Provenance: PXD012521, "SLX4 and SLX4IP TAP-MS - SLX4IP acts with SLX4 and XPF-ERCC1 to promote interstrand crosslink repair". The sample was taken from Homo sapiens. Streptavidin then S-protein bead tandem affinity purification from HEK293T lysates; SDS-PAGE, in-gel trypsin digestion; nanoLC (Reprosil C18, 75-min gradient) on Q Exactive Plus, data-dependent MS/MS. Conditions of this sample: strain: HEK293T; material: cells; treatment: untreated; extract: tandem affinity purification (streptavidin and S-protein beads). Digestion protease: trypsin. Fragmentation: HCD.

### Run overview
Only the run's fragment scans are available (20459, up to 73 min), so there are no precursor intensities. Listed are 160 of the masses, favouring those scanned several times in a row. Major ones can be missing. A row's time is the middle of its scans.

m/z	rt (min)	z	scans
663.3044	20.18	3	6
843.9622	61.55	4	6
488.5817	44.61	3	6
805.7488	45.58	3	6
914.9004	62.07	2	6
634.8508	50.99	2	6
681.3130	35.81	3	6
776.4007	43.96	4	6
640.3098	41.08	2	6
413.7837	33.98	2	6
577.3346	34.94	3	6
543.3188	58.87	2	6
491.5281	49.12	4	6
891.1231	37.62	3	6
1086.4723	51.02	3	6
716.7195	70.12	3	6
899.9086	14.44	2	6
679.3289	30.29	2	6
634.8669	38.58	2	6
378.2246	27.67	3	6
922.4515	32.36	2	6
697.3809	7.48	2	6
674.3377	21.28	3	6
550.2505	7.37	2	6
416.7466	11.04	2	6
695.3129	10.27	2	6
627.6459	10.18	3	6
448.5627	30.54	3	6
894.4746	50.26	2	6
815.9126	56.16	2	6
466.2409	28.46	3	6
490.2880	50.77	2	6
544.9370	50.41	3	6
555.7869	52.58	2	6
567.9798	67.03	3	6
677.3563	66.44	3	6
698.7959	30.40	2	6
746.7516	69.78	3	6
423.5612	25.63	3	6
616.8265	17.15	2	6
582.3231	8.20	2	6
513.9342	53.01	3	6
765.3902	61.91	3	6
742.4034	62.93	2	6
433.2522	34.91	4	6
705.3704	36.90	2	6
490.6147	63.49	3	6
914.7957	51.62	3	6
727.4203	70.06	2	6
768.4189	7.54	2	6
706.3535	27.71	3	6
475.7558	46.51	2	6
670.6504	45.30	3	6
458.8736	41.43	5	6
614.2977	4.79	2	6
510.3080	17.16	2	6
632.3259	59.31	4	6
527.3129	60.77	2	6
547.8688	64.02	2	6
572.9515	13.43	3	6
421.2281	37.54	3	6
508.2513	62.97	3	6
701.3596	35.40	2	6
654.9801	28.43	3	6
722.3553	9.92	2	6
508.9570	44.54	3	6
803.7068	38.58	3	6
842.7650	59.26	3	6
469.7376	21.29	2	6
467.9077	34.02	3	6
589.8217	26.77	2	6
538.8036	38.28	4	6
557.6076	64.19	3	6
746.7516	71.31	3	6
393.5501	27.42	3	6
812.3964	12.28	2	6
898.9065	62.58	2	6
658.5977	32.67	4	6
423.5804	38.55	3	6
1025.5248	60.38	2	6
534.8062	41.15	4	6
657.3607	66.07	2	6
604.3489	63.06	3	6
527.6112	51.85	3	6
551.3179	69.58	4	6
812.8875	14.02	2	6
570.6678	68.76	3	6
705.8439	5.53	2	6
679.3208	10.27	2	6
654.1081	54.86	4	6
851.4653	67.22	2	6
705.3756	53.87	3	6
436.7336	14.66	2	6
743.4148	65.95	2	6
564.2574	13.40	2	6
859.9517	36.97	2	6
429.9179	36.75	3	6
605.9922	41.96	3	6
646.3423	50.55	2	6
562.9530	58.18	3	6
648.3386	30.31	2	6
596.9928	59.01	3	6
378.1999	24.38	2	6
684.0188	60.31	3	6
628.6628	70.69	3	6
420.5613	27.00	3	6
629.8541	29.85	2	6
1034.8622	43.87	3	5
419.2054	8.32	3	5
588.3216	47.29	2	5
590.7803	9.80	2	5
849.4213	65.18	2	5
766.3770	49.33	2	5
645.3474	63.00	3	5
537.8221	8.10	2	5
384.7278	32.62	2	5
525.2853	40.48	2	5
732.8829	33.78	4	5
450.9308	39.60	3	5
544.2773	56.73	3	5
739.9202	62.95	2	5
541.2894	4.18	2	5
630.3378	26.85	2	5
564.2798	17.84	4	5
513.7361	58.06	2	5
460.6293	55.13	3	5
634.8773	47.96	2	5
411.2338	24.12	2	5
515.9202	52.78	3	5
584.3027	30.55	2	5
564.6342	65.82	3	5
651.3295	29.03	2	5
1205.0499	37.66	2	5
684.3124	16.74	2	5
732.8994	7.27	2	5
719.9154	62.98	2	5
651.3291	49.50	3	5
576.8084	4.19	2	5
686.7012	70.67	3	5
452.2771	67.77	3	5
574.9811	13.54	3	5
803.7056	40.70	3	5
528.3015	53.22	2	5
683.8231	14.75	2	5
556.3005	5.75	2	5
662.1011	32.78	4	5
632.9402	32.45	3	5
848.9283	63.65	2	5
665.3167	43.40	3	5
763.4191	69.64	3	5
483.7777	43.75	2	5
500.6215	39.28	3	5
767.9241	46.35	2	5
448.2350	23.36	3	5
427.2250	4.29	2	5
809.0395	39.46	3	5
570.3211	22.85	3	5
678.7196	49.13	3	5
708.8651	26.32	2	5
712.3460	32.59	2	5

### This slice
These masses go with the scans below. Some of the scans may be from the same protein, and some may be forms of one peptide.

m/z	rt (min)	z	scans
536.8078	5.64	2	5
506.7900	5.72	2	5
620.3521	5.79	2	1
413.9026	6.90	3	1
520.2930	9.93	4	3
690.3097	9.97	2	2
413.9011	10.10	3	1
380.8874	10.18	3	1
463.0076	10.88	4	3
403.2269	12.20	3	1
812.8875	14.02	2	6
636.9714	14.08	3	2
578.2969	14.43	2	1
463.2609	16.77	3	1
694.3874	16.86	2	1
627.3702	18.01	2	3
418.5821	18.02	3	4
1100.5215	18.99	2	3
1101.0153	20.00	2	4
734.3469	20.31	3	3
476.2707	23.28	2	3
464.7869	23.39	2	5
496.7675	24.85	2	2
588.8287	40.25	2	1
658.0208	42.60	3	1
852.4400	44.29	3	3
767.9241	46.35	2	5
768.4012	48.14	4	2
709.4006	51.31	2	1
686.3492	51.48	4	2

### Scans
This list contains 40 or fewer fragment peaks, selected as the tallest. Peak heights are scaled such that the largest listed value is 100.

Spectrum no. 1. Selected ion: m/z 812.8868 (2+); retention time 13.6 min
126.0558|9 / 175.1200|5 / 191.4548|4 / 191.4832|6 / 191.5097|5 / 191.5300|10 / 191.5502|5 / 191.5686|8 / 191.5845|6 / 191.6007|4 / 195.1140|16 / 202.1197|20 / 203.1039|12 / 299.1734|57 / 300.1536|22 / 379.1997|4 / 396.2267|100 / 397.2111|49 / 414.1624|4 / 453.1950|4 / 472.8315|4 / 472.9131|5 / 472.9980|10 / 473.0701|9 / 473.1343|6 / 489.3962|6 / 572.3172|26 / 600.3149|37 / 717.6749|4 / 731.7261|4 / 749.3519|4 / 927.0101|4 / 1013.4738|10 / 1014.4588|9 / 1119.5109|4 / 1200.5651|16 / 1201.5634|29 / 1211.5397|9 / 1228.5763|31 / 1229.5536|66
Candidate sequences:
1. TRENVPNSDSQPPPS: fairly high
From: Structure-specific endonuclease subunit SLX4 (SLX4, Q8IY92)
Marked peaks: 203.1039 is y2, 397.2111 is y4, 600.3149 is b5, 1013.4738 is b9, 1228.5763 is b11, 379.1997 is y4-H2O, 1211.5397 is b11-NH3, 572.3172 is a5, 1200.5651 is a11, 414.1624 is internal-PNSD

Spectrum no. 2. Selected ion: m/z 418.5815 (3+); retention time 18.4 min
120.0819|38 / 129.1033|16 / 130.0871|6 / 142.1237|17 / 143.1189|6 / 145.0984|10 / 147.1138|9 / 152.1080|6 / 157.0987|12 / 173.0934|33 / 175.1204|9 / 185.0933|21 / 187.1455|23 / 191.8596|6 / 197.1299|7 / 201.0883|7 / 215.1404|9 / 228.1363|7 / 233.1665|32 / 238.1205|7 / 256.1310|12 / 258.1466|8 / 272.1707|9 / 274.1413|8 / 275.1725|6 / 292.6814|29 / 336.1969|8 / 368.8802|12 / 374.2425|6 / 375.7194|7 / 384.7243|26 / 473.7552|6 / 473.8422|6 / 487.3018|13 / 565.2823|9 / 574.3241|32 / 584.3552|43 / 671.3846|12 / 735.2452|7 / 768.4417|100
Candidate sequences:
1. LTTAVPSPSKPR: high
From: Structure-specific endonuclease subunit SLX4 (SLX4, Q8IY92)
Marked peaks: 175.1204 is y1, 272.1707 is y2, 487.3018 is y4, 584.3552 is y5, 292.6814 is y5++, 671.3846 is y6, 336.1969 is y6++, 768.4417 is y7, 384.7243 is y7++, 215.1404 is b2, 375.7194 is y7-H2O++, 197.1299 is b2-H2O, 187.1455 is a2, 145.0984 is internal-TA-CO, 157.0987 is internal-PS-CO, 173.0934 is internal-TA, 185.0933 is internal-PS, 256.1310 is internal-TTA-H2O, 274.1413 is internal-TTA

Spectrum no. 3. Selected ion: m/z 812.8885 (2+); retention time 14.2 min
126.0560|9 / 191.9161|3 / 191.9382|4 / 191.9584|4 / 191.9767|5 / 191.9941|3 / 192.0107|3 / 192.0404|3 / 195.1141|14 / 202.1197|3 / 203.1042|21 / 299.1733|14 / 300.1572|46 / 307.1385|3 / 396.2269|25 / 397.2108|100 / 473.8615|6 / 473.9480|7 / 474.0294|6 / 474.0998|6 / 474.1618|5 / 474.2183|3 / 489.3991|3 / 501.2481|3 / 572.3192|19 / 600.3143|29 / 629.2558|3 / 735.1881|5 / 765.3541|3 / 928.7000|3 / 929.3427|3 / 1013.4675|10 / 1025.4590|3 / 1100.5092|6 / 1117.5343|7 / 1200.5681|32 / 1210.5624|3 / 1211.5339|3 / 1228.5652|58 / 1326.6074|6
Same precursor as scan 1. Shared peaks include that scan's b5, b9, b11, y2 and y4.
Candidate sequences:
1. TRENVPNSDSQPPPS: high
From: Structure-specific endonuclease subunit SLX4 (SLX4, Q8IY92)
Marked peaks: 203.1042 is y2, 300.1572 is y3, 397.2108 is y4, 1025.4590 is y10, 501.2481 is b4, 600.3143 is b5, 1013.4675 is b9, 1100.5092 is b10, 1228.5652 is b11, 1210.5624 is b11-H2O, 1211.5339 is b11-NH3, 572.3192 is a5, 1200.5681 is a11, 195.1141 is internal-PP, 629.2558 is internal-PNSDSQ

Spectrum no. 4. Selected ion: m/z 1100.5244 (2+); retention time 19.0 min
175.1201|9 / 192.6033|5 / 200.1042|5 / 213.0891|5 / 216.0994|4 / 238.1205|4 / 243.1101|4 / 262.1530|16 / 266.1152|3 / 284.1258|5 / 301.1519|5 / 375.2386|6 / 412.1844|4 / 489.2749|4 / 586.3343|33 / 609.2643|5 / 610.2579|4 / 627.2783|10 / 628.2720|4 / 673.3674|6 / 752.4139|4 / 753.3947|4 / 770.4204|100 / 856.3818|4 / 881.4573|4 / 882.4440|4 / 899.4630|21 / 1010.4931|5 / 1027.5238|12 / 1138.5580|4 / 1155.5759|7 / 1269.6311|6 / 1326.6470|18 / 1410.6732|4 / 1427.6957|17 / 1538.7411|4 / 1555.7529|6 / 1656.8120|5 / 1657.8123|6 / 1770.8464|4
Candidate sequences:
1. ETAQNTQTGNQQEPSPNLSR: high
From: Structure-specific endonuclease subunit SLX4 (SLX4, Q8IY92)
Marked peaks: 175.1201 is y1, 262.1530 is y2, 375.2386 is y3, 586.3343 is y5, 673.3674 is y6, 770.4204 is y7, 899.4630 is y8, 1027.5238 is y9, 1155.5759 is y10, 1269.6311 is y11, 1326.6470 is y12, 1427.6957 is y13, 1555.7529 is y14, 1656.8120 is y15, 1770.8464 is y16, 752.4139 is y7-H2O, 753.3947 is y7-NH3, 881.4573 is y8-H2O, 882.4440 is y8-NH3, 1010.4931 is y9-NH3, 1138.5580 is y10-NH3, 1410.6732 is y13-NH3, 1538.7411 is y14-NH3, 213.0891 is b2-H2O, 284.1258 is b3-H2O, 412.1844 is b4-H2O, 627.2783 is b6-H2O, 856.3818 is b8-H2O, 200.1042 is internal-AQ, 216.0994 is internal-NT, 243.1101 is internal-QN, 301.1519 is internal-TAQ, 1657.8123 is y15 M+1

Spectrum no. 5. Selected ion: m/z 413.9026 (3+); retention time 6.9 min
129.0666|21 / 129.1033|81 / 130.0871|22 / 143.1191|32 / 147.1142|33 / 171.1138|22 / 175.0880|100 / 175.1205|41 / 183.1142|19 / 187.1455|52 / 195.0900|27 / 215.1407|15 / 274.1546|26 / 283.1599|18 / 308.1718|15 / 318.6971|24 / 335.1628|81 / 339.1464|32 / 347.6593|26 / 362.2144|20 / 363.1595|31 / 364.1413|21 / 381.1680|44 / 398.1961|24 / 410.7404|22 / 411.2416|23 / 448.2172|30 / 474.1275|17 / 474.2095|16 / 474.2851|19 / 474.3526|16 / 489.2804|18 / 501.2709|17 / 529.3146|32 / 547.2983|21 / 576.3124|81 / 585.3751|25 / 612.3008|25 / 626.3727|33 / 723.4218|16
Candidate sequences:
1. HGIKEVSGERK: high
From: Structure-specific endonuclease subunit SLX4 (SLX4, Q8IY92)
Marked peaks: 147.1142 is y1, 489.2804 is y4, 576.3124 is y5, 195.0900 is b2, 308.1718 is b3, 283.1599 is b5++, 547.2983 is b10++, 129.1033 is y1-H2O, 130.0871 is y1-NH3, 274.1546 is b5-H2O++

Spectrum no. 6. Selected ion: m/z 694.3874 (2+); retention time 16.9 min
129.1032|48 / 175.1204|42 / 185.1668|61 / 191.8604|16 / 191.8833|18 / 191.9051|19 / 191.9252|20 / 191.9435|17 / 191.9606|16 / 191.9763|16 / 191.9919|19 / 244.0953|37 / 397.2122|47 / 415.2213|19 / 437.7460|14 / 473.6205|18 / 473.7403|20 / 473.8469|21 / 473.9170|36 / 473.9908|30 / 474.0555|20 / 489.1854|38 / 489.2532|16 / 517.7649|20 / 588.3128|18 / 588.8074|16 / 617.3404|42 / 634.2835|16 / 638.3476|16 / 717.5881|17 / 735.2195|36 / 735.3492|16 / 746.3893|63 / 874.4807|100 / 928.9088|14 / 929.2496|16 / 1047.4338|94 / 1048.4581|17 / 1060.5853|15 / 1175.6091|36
Candidate sequences:
1. LVDSVKENAGTVR: high
From: Protein pelota homolog (PELO, Q9BRX2)
Marked peaks: 175.1204 is y1, 617.3404 is y6, 746.3893 is y7, 874.4807 is y8, 437.7460 is y8++, 1060.5853 is y10, 1175.6091 is y11, 588.3128 is y11++, 415.2213 is b4, 397.2122 is b4-H2O, 185.1668 is a2

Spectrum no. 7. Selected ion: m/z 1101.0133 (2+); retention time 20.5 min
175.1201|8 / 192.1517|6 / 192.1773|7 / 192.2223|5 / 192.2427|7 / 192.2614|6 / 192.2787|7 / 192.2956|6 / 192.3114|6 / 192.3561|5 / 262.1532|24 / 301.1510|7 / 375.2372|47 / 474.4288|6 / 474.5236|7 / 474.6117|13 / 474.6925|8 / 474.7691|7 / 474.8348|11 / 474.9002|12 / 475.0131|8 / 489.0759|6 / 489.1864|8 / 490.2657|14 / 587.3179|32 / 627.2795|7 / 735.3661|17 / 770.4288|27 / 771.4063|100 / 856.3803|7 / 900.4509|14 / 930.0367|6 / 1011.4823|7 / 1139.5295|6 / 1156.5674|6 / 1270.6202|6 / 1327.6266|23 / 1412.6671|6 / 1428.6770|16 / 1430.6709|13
Relative to scan 4, this peptide measures about 0.98 Da heavier. Shared peaks include scan 4's y1, y2 and y3. Moved by the same mass: that scan's y5 to 587.3179, y7 to 771.4063, y8 to 900.4509, y10 to 1156.5674, y11 to 1270.6202.
Candidate sequences:
1. ETAQNTQTGNQQEPSPN[Deamidated]LSR: high
From: Structure-specific endonuclease subunit SLX4 (SLX4, Q8IY92)
Marked peaks: 175.1201 is y1, 262.1532 is y2, 375.2372 is y3, 490.2657 is y4, 587.3179 is y5, 771.4063 is y7, 900.4509 is y8, 1156.5674 is y10, 1270.6202 is y11, 1327.6266 is y12, 1428.6770 is y13, 1011.4823 is y9-NH3, 1139.5295 is y10-NH3, 627.2795 is b6-H2O, 856.3803 is b8-H2O, 301.1510 is internal-TAQ

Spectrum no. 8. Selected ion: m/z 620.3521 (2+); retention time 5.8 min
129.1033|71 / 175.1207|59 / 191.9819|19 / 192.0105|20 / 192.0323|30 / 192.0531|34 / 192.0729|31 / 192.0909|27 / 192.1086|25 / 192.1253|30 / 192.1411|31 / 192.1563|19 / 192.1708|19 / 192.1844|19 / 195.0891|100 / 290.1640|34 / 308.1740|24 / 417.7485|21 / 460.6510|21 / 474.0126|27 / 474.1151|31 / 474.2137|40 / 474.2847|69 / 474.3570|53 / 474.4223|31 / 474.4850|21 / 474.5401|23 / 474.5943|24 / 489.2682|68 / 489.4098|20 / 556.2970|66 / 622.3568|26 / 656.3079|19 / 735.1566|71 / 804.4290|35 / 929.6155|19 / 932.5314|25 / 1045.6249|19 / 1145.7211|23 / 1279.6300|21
Candidate sequences:
1. HGIKEVSGERK: fairly high
From: Structure-specific endonuclease subunit SLX4 (SLX4, Q8IY92)
Marked peaks: 804.4290 is y7, 932.5314 is y8, 1045.6249 is y9, 195.0891 is b2, 308.1740 is b3, 129.1033 is y1-H2O, 290.1640 is b3-H2O

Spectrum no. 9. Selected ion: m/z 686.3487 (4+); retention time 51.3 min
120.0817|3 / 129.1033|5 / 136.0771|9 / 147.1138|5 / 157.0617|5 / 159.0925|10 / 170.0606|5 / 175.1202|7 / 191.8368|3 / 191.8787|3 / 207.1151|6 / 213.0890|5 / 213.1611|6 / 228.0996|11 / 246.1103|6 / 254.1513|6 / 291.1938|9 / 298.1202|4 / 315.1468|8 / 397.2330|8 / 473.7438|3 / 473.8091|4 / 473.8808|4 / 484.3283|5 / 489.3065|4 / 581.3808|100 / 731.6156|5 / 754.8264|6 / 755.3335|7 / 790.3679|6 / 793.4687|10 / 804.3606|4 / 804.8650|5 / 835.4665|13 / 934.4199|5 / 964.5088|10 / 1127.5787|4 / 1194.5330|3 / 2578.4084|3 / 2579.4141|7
Candidate sequences:
1. WQASEPAHSVN[Deamidated]GEGGVLASAPDPPVLR: medium
From: Structure-specific endonuclease subunit SLX4 (SLX4, Q8IY92), if the peptide is right
Marked peaks: 175.1202 is y1, 484.3283 is y4, 581.3808 is y5, 291.1938 is y5++, 793.4687 is y7, 397.2330 is y7++, 315.1468 is b2, 754.8264 is b15++, 804.3606 is b16++, 298.1202 is b2-NH3, 213.0890 is internal-PD, 213.1611 is internal-VL, 159.0925 is immonium W, 755.3335 is b15++ M+1, 804.8650 is b16++ M+1

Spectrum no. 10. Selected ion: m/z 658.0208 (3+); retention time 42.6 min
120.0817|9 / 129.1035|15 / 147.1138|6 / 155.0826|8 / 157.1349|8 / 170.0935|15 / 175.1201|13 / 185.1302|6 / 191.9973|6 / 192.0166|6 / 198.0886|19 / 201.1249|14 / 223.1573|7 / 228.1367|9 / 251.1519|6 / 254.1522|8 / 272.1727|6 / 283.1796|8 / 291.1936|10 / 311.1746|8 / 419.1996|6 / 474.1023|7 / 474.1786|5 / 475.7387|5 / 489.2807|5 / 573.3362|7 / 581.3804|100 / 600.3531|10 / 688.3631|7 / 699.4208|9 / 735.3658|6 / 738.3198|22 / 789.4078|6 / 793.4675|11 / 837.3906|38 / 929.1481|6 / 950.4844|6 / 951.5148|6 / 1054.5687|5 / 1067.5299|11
Candidate sequences:
1. HSVNGEGGVLASAPDPPVLR: fairly high
From: Structure-specific endonuclease subunit SLX4 (SLX4, Q8IY92)
Marked peaks: 175.1201 is y1, 581.3804 is y5, 291.1936 is y5++, 793.4675 is y7, 738.3198 is b8, 837.3906 is b9, 419.1996 is b9++, 950.4844 is b10, 475.7387 is b10++, 157.1349 is internal-LA-CO, 185.1302 is internal-LA

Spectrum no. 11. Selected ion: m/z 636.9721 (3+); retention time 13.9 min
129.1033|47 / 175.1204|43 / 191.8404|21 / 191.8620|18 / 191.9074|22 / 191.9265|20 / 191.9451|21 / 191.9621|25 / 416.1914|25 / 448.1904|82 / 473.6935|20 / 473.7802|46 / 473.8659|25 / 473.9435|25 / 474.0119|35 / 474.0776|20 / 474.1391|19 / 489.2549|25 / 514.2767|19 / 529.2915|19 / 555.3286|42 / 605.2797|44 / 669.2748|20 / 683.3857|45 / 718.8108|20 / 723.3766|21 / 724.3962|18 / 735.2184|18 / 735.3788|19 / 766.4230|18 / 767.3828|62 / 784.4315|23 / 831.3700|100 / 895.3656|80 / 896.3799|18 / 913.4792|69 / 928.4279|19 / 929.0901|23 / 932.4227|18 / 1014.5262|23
Candidate sequences:
1. VARVEQTETPEM[Oxidation]M[Oxidation]EAR: fairly high
From: DNA mismatch repair protein Msh6 (MSH6, P52701)
Marked peaks: 175.1204 is y1, 669.2748 is y5, 895.3656 is y7, 448.1904 is y7++, 555.3286 is b5, 683.3857 is b6, 784.4315 is b7, 913.4792 is b8, 1014.5262 is b9, 831.3700 is y7-CH4SO, 416.1914 is y7-CH4SO++, 932.4227 is y8-CH4SO, 766.4230 is b7-H2O

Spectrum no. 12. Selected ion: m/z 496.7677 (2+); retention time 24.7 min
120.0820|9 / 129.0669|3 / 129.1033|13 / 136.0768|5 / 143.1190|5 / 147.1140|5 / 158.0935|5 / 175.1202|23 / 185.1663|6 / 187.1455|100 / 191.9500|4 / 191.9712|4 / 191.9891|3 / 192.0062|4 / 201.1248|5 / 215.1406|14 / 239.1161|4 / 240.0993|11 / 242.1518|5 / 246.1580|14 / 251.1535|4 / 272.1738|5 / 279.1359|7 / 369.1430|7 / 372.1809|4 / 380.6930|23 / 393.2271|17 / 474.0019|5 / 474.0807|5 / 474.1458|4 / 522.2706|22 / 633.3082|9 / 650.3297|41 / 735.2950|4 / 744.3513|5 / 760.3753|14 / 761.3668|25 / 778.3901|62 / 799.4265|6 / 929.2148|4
Candidate sequences:
1. TLQQEFAR: high
From: Structure-specific endonuclease subunit SLX4 (SLX4, Q8IY92)
Marked peaks: 175.1202 is y1, 246.1580 is y2, 393.2271 is y3, 522.2706 is y4, 650.3297 is y5, 778.3901 is y6, 215.1406 is b2, 158.0935 is y1-NH3, 633.3082 is y5-NH3, 760.3753 is y6-H2O, 761.3668 is y6-NH3, 380.6930 is y6-H2O++, 187.1455 is a2, 242.1518 is internal-LQ, 120.0820 is immonium F

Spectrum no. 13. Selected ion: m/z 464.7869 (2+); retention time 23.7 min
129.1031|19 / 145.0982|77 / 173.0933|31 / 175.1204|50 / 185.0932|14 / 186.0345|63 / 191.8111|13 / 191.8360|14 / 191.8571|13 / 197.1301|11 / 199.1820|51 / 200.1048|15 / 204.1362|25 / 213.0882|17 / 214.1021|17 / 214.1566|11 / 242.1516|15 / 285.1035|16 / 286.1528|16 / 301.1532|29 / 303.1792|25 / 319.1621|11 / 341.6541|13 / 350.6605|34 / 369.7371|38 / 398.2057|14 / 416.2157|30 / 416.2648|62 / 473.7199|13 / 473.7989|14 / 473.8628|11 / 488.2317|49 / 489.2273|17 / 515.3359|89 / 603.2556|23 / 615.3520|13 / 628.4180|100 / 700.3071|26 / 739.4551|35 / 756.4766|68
Candidate sequences:
1. TAQLVLQR: high
From: Structure-specific endonuclease subunit SLX4 (SLX4, Q8IY92)
Marked peaks: 175.1204 is y1, 303.1792 is y2, 416.2648 is y3, 515.3359 is y4, 628.4180 is y5, 756.4766 is y6, 173.0933 is b2, 301.1532 is b3, 286.1528 is y2-NH3, 739.4551 is y6-NH3, 145.0982 is a2, 200.1048 is internal-AQ, 214.1566 is internal-QL-CO, 242.1516 is internal-QL

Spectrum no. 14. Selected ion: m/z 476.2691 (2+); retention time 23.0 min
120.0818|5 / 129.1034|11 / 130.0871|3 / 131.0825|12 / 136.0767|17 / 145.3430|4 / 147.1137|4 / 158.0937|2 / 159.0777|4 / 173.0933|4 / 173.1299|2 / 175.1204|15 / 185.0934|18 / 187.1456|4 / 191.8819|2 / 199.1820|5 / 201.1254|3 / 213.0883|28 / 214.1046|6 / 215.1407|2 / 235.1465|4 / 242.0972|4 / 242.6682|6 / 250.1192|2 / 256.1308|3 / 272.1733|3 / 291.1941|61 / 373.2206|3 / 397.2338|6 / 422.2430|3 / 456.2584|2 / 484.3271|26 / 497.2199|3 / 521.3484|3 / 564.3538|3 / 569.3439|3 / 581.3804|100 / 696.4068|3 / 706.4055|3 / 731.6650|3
Relative to scan 10, this peptide measures about 1020.52 Da lighter. The peaks in common include scan 10's y1, y5 and y5++.
Candidate sequences:
1. SAPDPPVLR: high
From: Structure-specific endonuclease subunit SLX4 (SLX4, Q8IY92)
Marked peaks: 175.1204 is y1, 484.3271 is y4, 242.6682 is y4++, 581.3804 is y5, 291.1941 is y5++, 696.4068 is y6, 397.2338 is y7++, 159.0777 is b2, 256.1308 is b3, 158.0937 is y1-NH3, 564.3538 is y5-NH3, 131.0825 is a2, 185.0934 is internal-PD-CO, 213.0883 is internal-PD

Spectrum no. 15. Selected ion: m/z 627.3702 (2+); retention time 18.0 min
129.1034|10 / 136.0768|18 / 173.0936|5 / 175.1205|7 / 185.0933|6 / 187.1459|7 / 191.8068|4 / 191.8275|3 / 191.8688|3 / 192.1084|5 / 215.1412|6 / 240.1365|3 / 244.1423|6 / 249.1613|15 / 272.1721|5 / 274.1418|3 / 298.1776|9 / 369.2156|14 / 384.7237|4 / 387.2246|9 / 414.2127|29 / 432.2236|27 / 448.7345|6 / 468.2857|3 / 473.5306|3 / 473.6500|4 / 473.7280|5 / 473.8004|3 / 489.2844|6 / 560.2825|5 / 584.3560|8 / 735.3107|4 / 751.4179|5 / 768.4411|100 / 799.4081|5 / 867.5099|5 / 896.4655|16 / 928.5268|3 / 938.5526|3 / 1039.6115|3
The same neutral mass as scan 2, at another charge and at about the same time. The peaks in common include that scan's b2, y1, y2, y5, y7 and y7++.
Candidate sequences:
1. LTTAVPSPSKPR: high
From: Structure-specific endonuclease subunit SLX4 (SLX4, Q8IY92)
Marked peaks: 175.1205 is y1, 272.1721 is y2, 584.3560 is y5, 768.4411 is y7, 384.7237 is y7++, 867.5099 is y8, 938.5526 is y9, 1039.6115 is y10, 215.1412 is b2, 387.2246 is b4, 751.4179 is y7-NH3, 298.1776 is b3-H2O, 369.2156 is b4-H2O, 468.2857 is b5-H2O, 187.1459 is a2, 173.0936 is internal-TA, 185.0933 is internal-PS, 274.1418 is internal-TTA

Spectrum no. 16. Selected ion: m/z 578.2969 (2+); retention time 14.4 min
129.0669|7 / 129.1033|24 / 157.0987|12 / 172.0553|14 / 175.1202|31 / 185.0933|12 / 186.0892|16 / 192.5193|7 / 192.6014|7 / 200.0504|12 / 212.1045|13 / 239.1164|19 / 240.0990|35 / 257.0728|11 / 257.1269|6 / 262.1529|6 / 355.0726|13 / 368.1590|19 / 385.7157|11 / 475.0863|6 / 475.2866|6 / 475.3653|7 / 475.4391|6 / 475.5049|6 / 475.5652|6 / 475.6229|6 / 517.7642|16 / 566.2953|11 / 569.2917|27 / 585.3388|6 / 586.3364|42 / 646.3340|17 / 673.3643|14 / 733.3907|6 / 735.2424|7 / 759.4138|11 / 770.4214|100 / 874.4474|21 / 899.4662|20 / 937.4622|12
Compared with scan 4, this peptide measures about 1044.45 Da lighter. Recurring here: that scan's y1, y2, y5, y6, y7 and y8.
Candidate sequences:
1. QQEPSPNLSR: high
From: Structure-specific endonuclease subunit SLX4 (SLX4, Q8IY92)
Marked peaks: 175.1202 is y1, 262.1529 is y2, 586.3364 is y5, 673.3643 is y6, 770.4214 is y7, 385.7157 is y7++, 899.4662 is y8, 257.1269 is b2, 239.1164 is b2-H2O, 240.0990 is b2-NH3, 368.1590 is b3-H2O, 569.2917 is precursor-H2O++, 157.0987 is internal-PS-CO, 185.0933 is internal-PS, 212.1045 is internal-PN

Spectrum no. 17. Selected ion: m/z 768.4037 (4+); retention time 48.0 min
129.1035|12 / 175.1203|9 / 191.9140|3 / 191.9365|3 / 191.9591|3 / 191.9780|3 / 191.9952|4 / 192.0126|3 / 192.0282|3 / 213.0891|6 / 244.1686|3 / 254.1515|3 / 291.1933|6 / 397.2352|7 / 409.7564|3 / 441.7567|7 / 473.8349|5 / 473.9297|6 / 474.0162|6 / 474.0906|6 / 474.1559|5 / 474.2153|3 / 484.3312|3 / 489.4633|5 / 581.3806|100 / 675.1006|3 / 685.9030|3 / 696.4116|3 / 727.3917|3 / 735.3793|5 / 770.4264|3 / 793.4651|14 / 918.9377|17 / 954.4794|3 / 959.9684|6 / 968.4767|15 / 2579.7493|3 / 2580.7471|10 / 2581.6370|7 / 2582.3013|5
Relative to scan 10, the neutral mass is about 1098.55 Da heavier. The peaks in common include that scan's y1, y5, y5++ and y7. Shifted by that mass, divided by the ion's charge: that scan's b9++ to 968.4767 (b19++ here).
Candidate sequences:
1. VTKWQASEPAHSVN[Deamidated]GEGGVLASAPDPPVLR: low
From: Structure-specific endonuclease subunit SLX4 (SLX4, Q8IY92), if the peptide is right
Marked peaks: 175.1203 is y1, 484.3312 is y4, 581.3806 is y5, 291.1933 is y5++, 696.4116 is y6, 793.4651 is y7, 397.2352 is y7++, 918.9377 is b18++, 968.4767 is b19++, 959.9684 is b19-NH3++, 213.0891 is internal-PD

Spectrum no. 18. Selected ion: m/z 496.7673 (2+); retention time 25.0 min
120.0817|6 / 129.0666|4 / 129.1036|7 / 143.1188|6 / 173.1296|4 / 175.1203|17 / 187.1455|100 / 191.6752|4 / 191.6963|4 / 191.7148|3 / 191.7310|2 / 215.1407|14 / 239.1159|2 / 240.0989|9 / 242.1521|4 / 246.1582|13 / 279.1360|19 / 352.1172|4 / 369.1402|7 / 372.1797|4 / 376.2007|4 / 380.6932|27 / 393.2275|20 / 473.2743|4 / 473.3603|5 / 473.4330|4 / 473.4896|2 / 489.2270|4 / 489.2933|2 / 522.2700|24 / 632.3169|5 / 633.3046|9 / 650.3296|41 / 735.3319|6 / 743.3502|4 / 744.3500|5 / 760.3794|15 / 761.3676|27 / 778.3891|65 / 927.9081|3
The same precursor as scan 12 and at about the same time. The peaks in common include scan 12's b2, y1, y2, y3, y4, y5 and y6.
Candidate sequences:
1. TLQQEFAR: high
From: Structure-specific endonuclease subunit SLX4 (SLX4, Q8IY92)
Marked peaks: 175.1203 is y1, 246.1582 is y2, 393.2275 is y3, 522.2700 is y4, 650.3296 is y5, 778.3891 is y6, 215.1407 is b2, 376.2007 is y3-NH3, 632.3169 is y5-H2O, 633.3046 is y5-NH3, 760.3794 is y6-H2O, 761.3676 is y6-NH3, 380.6932 is y6-H2O++, 187.1455 is a2, 242.1521 is internal-LQ, 120.0817 is immonium F

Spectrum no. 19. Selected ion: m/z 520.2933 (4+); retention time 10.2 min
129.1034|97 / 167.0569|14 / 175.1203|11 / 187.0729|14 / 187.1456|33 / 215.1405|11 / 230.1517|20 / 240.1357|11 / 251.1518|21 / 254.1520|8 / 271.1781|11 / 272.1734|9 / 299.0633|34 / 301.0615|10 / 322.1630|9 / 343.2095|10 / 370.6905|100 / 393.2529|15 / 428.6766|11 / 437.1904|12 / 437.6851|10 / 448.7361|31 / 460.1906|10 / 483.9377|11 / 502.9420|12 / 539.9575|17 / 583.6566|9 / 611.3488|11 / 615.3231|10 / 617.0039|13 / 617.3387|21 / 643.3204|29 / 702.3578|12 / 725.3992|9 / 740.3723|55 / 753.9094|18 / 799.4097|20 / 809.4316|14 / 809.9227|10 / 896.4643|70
Candidate sequences:
1. TKTLQGPAEKKPPSGSQAPR: high
From: Structure-specific endonuclease subunit SLX4 (SLX4, Q8IY92)
Marked peaks: 175.1203 is y1, 272.1734 is y2, 343.2095 is y3, 615.3231 is y6, 702.3578 is y7, 799.4097 is y8, 896.4643 is y9, 448.7361 is y9++, 725.3992 is y14++, 483.9377 is y14+++, 753.9094 is y15++, 502.9420 is y15+++, 617.0039 is y18+++, 230.1517 is b2, 809.4316 is y16-NH3++, 611.3488 is b6-H2O, 617.3387 is y18+++ M+1

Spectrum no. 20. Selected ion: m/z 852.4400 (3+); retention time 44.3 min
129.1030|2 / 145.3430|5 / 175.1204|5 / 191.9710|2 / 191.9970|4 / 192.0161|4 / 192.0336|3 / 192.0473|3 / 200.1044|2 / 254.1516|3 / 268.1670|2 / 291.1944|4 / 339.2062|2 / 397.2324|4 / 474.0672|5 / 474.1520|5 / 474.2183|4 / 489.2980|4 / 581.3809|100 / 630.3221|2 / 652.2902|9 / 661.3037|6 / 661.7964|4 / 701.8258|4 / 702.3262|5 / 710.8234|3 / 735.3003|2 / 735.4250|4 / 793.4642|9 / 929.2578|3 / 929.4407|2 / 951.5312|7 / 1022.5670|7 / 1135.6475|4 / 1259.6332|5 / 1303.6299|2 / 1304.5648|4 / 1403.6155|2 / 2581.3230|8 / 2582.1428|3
Against scan 10, this peptide measures about 583.26 Da heavier. Shared peaks include that scan's y1, y5, y5++ and y7. Shifted by that mass, divided by the ion's charge: that scan's b9++ to 710.8234 (b15++ here).
Candidate sequences:
1. QASEPAHSVNGEGGVLASAPDPPVLR: fairly high
From: Structure-specific endonuclease subunit SLX4 (SLX4, Q8IY92)
Marked peaks: 175.1204 is y1, 581.3809 is y5, 291.1944 is y5++, 793.4642 is y7, 397.2324 is y7++, 951.5312 is y9, 1022.5670 is y10, 1135.6475 is y11, 200.1044 is b2, 661.3037 is b14++, 710.8234 is b15++, 1304.5648 is b14-NH3, 652.2902 is b14-H2O++, 1403.6155 is b15-NH3, 701.8258 is b15-H2O++, 702.3262 is b15-NH3++

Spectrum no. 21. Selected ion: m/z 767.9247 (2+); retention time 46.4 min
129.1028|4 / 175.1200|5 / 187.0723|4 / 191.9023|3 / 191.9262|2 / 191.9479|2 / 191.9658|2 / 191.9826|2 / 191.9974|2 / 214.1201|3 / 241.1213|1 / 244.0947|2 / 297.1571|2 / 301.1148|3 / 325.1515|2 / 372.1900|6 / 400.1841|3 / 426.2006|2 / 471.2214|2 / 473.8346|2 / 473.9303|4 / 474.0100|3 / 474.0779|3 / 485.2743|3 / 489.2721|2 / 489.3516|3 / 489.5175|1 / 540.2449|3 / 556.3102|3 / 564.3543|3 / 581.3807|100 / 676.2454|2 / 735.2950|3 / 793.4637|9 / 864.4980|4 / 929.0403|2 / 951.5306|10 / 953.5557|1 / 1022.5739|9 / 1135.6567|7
Against scan 10, this peptide measures about 437.21 Da lighter. Recurring here: that scan's y1, y5 and y7. Shifted by that mass: scan 10's b8 to 301.1148 (b4 here), b9 to 400.1841 (b5 here).
Candidate sequences:
1. GEGGVLASAPDPPVLR: high
From: Structure-specific endonuclease subunit SLX4 (SLX4, Q8IY92)
Marked peaks: 175.1200 is y1, 581.3807 is y5, 793.4637 is y7, 864.4980 is y8, 951.5306 is y9, 1022.5739 is y10, 1135.6567 is y11, 187.0723 is b2, 244.0947 is b3, 301.1148 is b4, 400.1841 is b5, 564.3543 is y5-NH3, 372.1900 is a5, 214.1201 is internal-GGV

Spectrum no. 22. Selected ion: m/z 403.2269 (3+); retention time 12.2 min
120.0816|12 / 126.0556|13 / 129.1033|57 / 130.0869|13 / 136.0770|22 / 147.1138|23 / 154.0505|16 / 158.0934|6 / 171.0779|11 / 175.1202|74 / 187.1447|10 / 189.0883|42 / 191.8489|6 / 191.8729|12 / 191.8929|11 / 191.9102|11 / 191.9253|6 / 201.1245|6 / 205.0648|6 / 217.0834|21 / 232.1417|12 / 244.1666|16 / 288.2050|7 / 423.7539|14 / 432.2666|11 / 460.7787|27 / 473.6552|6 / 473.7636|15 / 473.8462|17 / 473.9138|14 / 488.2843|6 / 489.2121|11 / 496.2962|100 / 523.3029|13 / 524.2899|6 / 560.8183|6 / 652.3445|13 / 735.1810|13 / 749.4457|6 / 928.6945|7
Candidate sequences:
1. SEAGPGPRPLAR: fairly high
From: DNA mismatch repair protein Msh6 (MSH6, P52701)
Marked peaks: 175.1202 is y1, 432.2666 is y8++, 460.7787 is y9++, 496.2962 is y10++, 560.8183 is y11++, 217.0834 is b2, 158.0934 is y1-NH3, 749.4457 is y7-NH3, 423.7539 is y8-NH3++, 189.0883 is a2

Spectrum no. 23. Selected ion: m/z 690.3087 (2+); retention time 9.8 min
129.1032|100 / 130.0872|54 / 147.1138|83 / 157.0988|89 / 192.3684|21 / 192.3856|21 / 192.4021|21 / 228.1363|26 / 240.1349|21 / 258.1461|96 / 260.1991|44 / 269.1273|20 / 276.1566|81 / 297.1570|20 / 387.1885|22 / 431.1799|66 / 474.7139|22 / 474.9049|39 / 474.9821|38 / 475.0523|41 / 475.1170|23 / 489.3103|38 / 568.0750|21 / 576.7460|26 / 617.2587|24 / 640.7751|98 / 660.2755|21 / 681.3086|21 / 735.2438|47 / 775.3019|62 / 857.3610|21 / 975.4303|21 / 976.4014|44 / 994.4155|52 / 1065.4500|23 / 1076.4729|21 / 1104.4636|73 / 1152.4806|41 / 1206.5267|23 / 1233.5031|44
Candidate sequences: not identified

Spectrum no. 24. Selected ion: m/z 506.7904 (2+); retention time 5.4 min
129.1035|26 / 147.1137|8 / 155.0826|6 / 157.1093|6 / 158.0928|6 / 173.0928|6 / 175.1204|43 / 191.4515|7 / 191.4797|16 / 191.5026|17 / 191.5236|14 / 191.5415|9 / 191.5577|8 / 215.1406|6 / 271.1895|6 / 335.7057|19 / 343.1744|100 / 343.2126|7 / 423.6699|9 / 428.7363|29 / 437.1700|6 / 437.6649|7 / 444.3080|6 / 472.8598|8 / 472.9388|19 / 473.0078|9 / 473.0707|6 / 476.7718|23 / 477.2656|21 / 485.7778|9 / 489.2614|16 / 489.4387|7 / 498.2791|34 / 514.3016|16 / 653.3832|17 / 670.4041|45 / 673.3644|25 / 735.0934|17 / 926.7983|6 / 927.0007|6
Candidate sequences:
1. RADPERLR: fairly high
From: Structure-specific endonuclease subunit SLX4 (SLX4, Q8IY92)
Marked peaks: 175.1204 is y1, 444.3080 is y3, 670.4041 is y5, 335.7057 is y5++, 428.7363 is y7++, 343.1744 is b3, 157.1093 is y1-H2O, 158.0928 is y1-NH3, 653.3832 is y5-NH3, 498.2791 is precursor-NH3++

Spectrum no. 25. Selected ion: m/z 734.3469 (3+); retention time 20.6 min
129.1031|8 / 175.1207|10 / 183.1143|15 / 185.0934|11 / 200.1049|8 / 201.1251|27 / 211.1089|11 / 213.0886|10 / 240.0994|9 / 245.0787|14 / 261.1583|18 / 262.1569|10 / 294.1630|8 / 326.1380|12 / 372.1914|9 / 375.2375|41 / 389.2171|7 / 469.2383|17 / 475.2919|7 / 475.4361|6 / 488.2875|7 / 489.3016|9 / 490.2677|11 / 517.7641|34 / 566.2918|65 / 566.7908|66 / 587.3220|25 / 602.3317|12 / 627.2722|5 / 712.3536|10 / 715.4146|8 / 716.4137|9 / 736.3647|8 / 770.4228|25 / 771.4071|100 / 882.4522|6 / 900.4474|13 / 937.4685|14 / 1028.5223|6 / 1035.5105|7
The same neutral mass as scan 7, at another charge and at about the same time. Shared peaks include scan 7's y1, y2, y3, y4, y5, y7 and y8.
Candidate sequences:
1. ETAQNTQTGNQQEPSPN[Deamidated]LSR: fairly high
From: Structure-specific endonuclease subunit SLX4 (SLX4, Q8IY92)
Marked peaks: 175.1207 is y1, 262.1569 is y2, 375.2375 is y3, 490.2677 is y4, 587.3220 is y5, 294.1630 is y5++, 771.4071 is y7, 900.4474 is y8, 1028.5223 is y9, 882.4522 is y8-H2O, 213.0886 is b2-H2O, 627.2722 is b6-H2O

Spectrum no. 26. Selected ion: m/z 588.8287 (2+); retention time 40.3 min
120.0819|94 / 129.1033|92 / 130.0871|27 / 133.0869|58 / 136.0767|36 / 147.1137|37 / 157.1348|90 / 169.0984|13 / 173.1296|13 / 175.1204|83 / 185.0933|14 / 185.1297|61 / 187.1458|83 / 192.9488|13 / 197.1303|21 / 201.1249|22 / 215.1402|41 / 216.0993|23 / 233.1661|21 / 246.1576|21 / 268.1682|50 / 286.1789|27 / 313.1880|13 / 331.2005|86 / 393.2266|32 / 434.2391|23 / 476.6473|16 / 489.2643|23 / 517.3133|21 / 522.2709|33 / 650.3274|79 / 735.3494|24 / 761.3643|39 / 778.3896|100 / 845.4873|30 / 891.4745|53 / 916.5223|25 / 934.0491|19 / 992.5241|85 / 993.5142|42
Relative to scan 12, this peptide measures about 184.12 Da heavier. Recurring here: that scan's y1, y2, y3, y4, y5 and y6.
Candidate sequences:
1. ALTLQQEFAR: high
From: Structure-specific endonuclease subunit SLX4 (SLX4, Q8IY92)
Marked peaks: 175.1204 is y1, 246.1576 is y2, 393.2266 is y3, 522.2709 is y4, 650.3274 is y5, 778.3896 is y6, 891.4745 is y7, 992.5241 is y8, 185.1297 is b2, 286.1789 is b3, 761.3643 is y6-NH3, 268.1682 is b3-H2O, 157.1348 is a2, 187.1458 is internal-LT-CO, 197.1303 is internal-LT-H2O, 215.1402 is internal-LT, 120.0819 is immonium F

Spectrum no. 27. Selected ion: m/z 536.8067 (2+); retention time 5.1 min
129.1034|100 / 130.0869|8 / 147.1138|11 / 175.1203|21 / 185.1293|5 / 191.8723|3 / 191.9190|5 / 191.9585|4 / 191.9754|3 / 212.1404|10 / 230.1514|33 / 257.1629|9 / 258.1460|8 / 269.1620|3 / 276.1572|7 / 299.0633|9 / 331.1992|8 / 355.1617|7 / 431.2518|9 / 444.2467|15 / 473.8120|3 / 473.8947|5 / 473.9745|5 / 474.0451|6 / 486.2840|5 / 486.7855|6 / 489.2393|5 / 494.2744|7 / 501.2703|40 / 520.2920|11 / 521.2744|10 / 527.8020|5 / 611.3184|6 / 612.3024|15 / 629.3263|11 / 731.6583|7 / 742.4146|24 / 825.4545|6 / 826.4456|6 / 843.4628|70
Candidate sequences:
1. TKTLQGPAEK: high
From: Structure-specific endonuclease subunit SLX4 (SLX4, Q8IY92)
Marked peaks: 147.1138 is y1, 276.1572 is y2, 444.2467 is y4, 501.2703 is y5, 629.3263 is y6, 742.4146 is y7, 843.4628 is y8, 486.2840 is y9++, 230.1514 is b2, 331.1992 is b3, 129.1034 is y1-H2O, 130.0869 is y1-NH3, 258.1460 is y2-H2O, 611.3184 is y6-H2O, 612.3024 is y6-NH3, 825.4545 is y8-H2O, 212.1404 is b2-H2O, 527.8020 is precursor-H2O++, 355.1617 is internal-GPAE, 486.7855 is y9++ M+1

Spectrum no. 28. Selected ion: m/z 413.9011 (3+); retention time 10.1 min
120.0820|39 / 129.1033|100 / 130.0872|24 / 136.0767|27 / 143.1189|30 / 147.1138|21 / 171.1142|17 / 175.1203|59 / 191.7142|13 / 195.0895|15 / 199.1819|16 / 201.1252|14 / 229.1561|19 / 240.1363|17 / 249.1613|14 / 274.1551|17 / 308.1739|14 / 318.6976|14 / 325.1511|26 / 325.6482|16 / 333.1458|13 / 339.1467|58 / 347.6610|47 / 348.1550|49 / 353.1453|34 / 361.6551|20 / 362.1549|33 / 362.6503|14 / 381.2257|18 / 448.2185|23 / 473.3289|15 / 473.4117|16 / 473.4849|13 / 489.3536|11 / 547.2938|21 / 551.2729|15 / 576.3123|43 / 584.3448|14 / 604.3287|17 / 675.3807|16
Same precursor as scan 5, but 3 min later. The peaks in common include scan 5's b2, b3, b10++, y1 and y5.
Candidate sequences:
1. HGIKEVSGERK: fairly high
From: Structure-specific endonuclease subunit SLX4 (SLX4, Q8IY92)
Marked peaks: 147.1138 is y1, 576.3123 is y5, 675.3807 is y6, 195.0895 is b2, 308.1739 is b3, 547.2938 is b10++, 129.1033 is y1-H2O, 130.0872 is y1-NH3, 274.1551 is b5-H2O++

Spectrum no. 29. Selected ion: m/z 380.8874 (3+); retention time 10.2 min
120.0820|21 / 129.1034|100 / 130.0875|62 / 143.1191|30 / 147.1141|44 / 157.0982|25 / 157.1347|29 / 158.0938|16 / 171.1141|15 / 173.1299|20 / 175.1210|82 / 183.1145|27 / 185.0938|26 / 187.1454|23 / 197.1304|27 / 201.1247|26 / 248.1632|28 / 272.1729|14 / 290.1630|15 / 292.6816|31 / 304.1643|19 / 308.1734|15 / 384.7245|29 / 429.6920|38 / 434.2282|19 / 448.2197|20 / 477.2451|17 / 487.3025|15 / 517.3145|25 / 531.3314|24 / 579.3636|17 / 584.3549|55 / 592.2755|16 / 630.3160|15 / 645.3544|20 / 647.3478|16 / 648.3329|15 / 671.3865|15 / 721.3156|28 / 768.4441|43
Compared with scan 2, the neutral mass is about 113.08 Da lighter. Shared peaks include that scan's y1, y2, y4, y5, y5++, y6, y7 and y7++.
Candidate sequences:
1. TTAVPSPSKPR: high
From: Structure-specific endonuclease subunit SLX4 (SLX4, Q8IY92)
Marked peaks: 175.1210 is y1, 272.1729 is y2, 487.3025 is y4, 584.3549 is y5, 292.6816 is y5++, 671.3865 is y6, 768.4441 is y7, 384.7245 is y7++, 158.0938 is y1-NH3, 185.0938 is b2-H2O

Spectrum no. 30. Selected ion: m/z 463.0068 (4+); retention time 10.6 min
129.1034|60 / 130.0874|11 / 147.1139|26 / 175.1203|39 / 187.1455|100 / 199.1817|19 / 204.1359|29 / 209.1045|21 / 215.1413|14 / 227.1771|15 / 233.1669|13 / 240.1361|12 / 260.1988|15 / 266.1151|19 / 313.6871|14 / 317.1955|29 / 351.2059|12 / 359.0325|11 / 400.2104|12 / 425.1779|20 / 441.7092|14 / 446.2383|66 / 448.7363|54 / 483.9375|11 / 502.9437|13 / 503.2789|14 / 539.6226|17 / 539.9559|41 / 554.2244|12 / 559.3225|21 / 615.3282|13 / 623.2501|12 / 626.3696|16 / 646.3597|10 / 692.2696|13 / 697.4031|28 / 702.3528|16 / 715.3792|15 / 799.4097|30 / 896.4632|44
Relative to scan 19, the neutral mass is about 229.15 Da lighter. Recurring here: that scan's y1, y6, y7, y8, y9, y9++ and y14+++.
Candidate sequences:
1. TLQGPAEKKPPSGSQAPR: high
From: Structure-specific endonuclease subunit SLX4 (SLX4, Q8IY92)
Marked peaks: 175.1203 is y1, 615.3282 is y6, 702.3528 is y7, 799.4097 is y8, 400.2104 is y8++, 896.4632 is y9, 448.7363 is y9++, 483.9375 is y14+++, 215.1413 is b2, 646.3597 is b13++, 502.9437 is b15+++, 187.1455 is a2, 503.2789 is b15+++ M+1

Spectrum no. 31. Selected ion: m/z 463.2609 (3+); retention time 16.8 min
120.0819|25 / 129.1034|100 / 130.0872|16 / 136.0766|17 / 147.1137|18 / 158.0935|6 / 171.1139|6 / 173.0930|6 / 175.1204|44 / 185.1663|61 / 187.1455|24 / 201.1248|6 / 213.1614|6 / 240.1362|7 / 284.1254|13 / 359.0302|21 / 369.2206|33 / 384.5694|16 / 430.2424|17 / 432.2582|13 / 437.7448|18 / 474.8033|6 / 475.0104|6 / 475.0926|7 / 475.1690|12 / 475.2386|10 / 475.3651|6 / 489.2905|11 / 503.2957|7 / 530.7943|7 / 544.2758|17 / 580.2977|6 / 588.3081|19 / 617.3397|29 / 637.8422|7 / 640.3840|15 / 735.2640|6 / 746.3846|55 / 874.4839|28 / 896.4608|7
The same neutral mass as scan 6, in a different charge state and at about the same time. Recurring here: scan 6's y1, y6, y7, y8, y8++ and y11++.
Candidate sequences:
1. LVDSVKENAGTVR: high
From: Protein pelota homolog (PELO, Q9BRX2)
Marked peaks: 175.1204 is y1, 432.2582 is y4, 503.2957 is y5, 617.3397 is y6, 746.3846 is y7, 874.4839 is y8, 437.7448 is y8++, 530.7943 is y10++, 588.3081 is y11++, 637.8422 is y12++, 213.1614 is b2, 158.0935 is y1-NH3, 185.1663 is a2, 201.1248 is internal-TV

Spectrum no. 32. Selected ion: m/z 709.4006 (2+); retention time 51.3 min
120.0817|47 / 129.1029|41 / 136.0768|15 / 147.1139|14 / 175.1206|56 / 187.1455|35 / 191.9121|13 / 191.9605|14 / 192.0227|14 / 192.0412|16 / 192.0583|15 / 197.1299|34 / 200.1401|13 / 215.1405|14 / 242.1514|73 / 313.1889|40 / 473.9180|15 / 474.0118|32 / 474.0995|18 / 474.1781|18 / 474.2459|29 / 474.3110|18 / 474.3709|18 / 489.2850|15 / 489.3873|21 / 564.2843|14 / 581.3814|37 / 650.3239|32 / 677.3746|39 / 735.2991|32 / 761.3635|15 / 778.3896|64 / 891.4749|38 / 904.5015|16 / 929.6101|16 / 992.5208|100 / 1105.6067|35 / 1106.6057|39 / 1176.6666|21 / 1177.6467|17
Compared with scan 26, this peptide measures about 241.14 Da heavier. Shared peaks include scan 26's y1, y5, y6, y7 and y8.
Candidate sequences:
1. AAVALTLQQEFAR: high
From: Structure-specific endonuclease subunit SLX4 (SLX4, Q8IY92)
Marked peaks: 175.1206 is y1, 650.3239 is y5, 778.3896 is y6, 891.4749 is y7, 992.5208 is y8, 1105.6067 is y9, 242.1514 is b3, 313.1889 is b4, 761.3635 is y6-NH3, 187.1455 is internal-LT-CO, 197.1299 is internal-LT-H2O, 215.1405 is internal-LT, 120.0817 is immonium F, 1106.6057 is y9 M+1

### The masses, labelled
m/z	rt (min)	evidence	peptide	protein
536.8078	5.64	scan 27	TKTLQGPAEK	SLX4
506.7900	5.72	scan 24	RADPERLR	SLX4
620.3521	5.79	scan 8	HGIKEVSGERK	SLX4
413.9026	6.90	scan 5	HGIKEVSGERK	SLX4
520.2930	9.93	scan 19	TKTLQGPAEKKPPSGSQAPR	SLX4
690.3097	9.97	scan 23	no label	-
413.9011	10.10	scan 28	HGIKEVSGERK	SLX4
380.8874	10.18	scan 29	TTAVPSPSKPR	SLX4
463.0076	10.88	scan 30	TLQGPAEKKPPSGSQAPR	SLX4
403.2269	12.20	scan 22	SEAGPGPRPLAR	MSH6
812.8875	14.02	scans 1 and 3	TRENVPNSDSQPPPS	SLX4
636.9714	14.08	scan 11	VARVEQTETPEM[Oxidation]M[Oxidation]EAR	MSH6
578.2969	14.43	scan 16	QQEPSPNLSR	SLX4
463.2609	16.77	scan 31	LVDSVKENAGTVR	PELO
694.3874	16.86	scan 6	LVDSVKENAGTVR	PELO
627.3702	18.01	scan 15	LTTAVPSPSKPR	SLX4
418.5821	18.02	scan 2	LTTAVPSPSKPR	SLX4
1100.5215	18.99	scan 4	ETAQNTQTGNQQEPSPNLSR	SLX4
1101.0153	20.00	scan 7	ETAQNTQTGNQQEPSPN[Deamidated]LSR	SLX4
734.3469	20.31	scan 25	ETAQNTQTGNQQEPSPN[Deamidated]LSR	SLX4
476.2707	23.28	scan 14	SAPDPPVLR	SLX4
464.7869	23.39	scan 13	TAQLVLQR	SLX4
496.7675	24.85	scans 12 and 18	TLQQEFAR	SLX4
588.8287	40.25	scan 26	ALTLQQEFAR	SLX4
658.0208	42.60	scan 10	HSVNGEGGVLASAPDPPVLR	SLX4
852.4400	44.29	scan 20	QASEPAHSVNGEGGVLASAPDPPVLR	SLX4
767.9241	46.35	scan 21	GEGGVLASAPDPPVLR	SLX4
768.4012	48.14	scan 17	VTKWQASEPAHSVN[Deamidated]GEGGVLASAPDPPVLR (uncertain)	SLX4, if the peptide is right
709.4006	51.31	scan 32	AAVALTLQQEFAR	SLX4
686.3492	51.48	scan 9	WQASEPAHSVN[Deamidated]GEGGVLASAPDPPVLR (uncertain)	SLX4, if the peptide is right

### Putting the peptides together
- Scans 1, 2, 3, 4, 5, 7, 8, 10, 12, 13, 14, 15, 16, 18, 19, 20, 21, 24, 25, 26, 27, 28, 29, 30 and 32: 18 peptides of Structure-specific endonuclease subunit SLX4 (SLX4, Q8IY92). These scans cover residues 65-75, 100-119, 129-174, 177-191, 193-212, 218-225 and 266-278 of its 1834 residues. Scans 9 and 17 may belong here too.
- Scans 11 and 22: 2 peptides of DNA mismatch repair protein Msh6 (MSH6, P52701). These scans cover residues 51-62 and 480-495 of its 1360 residues.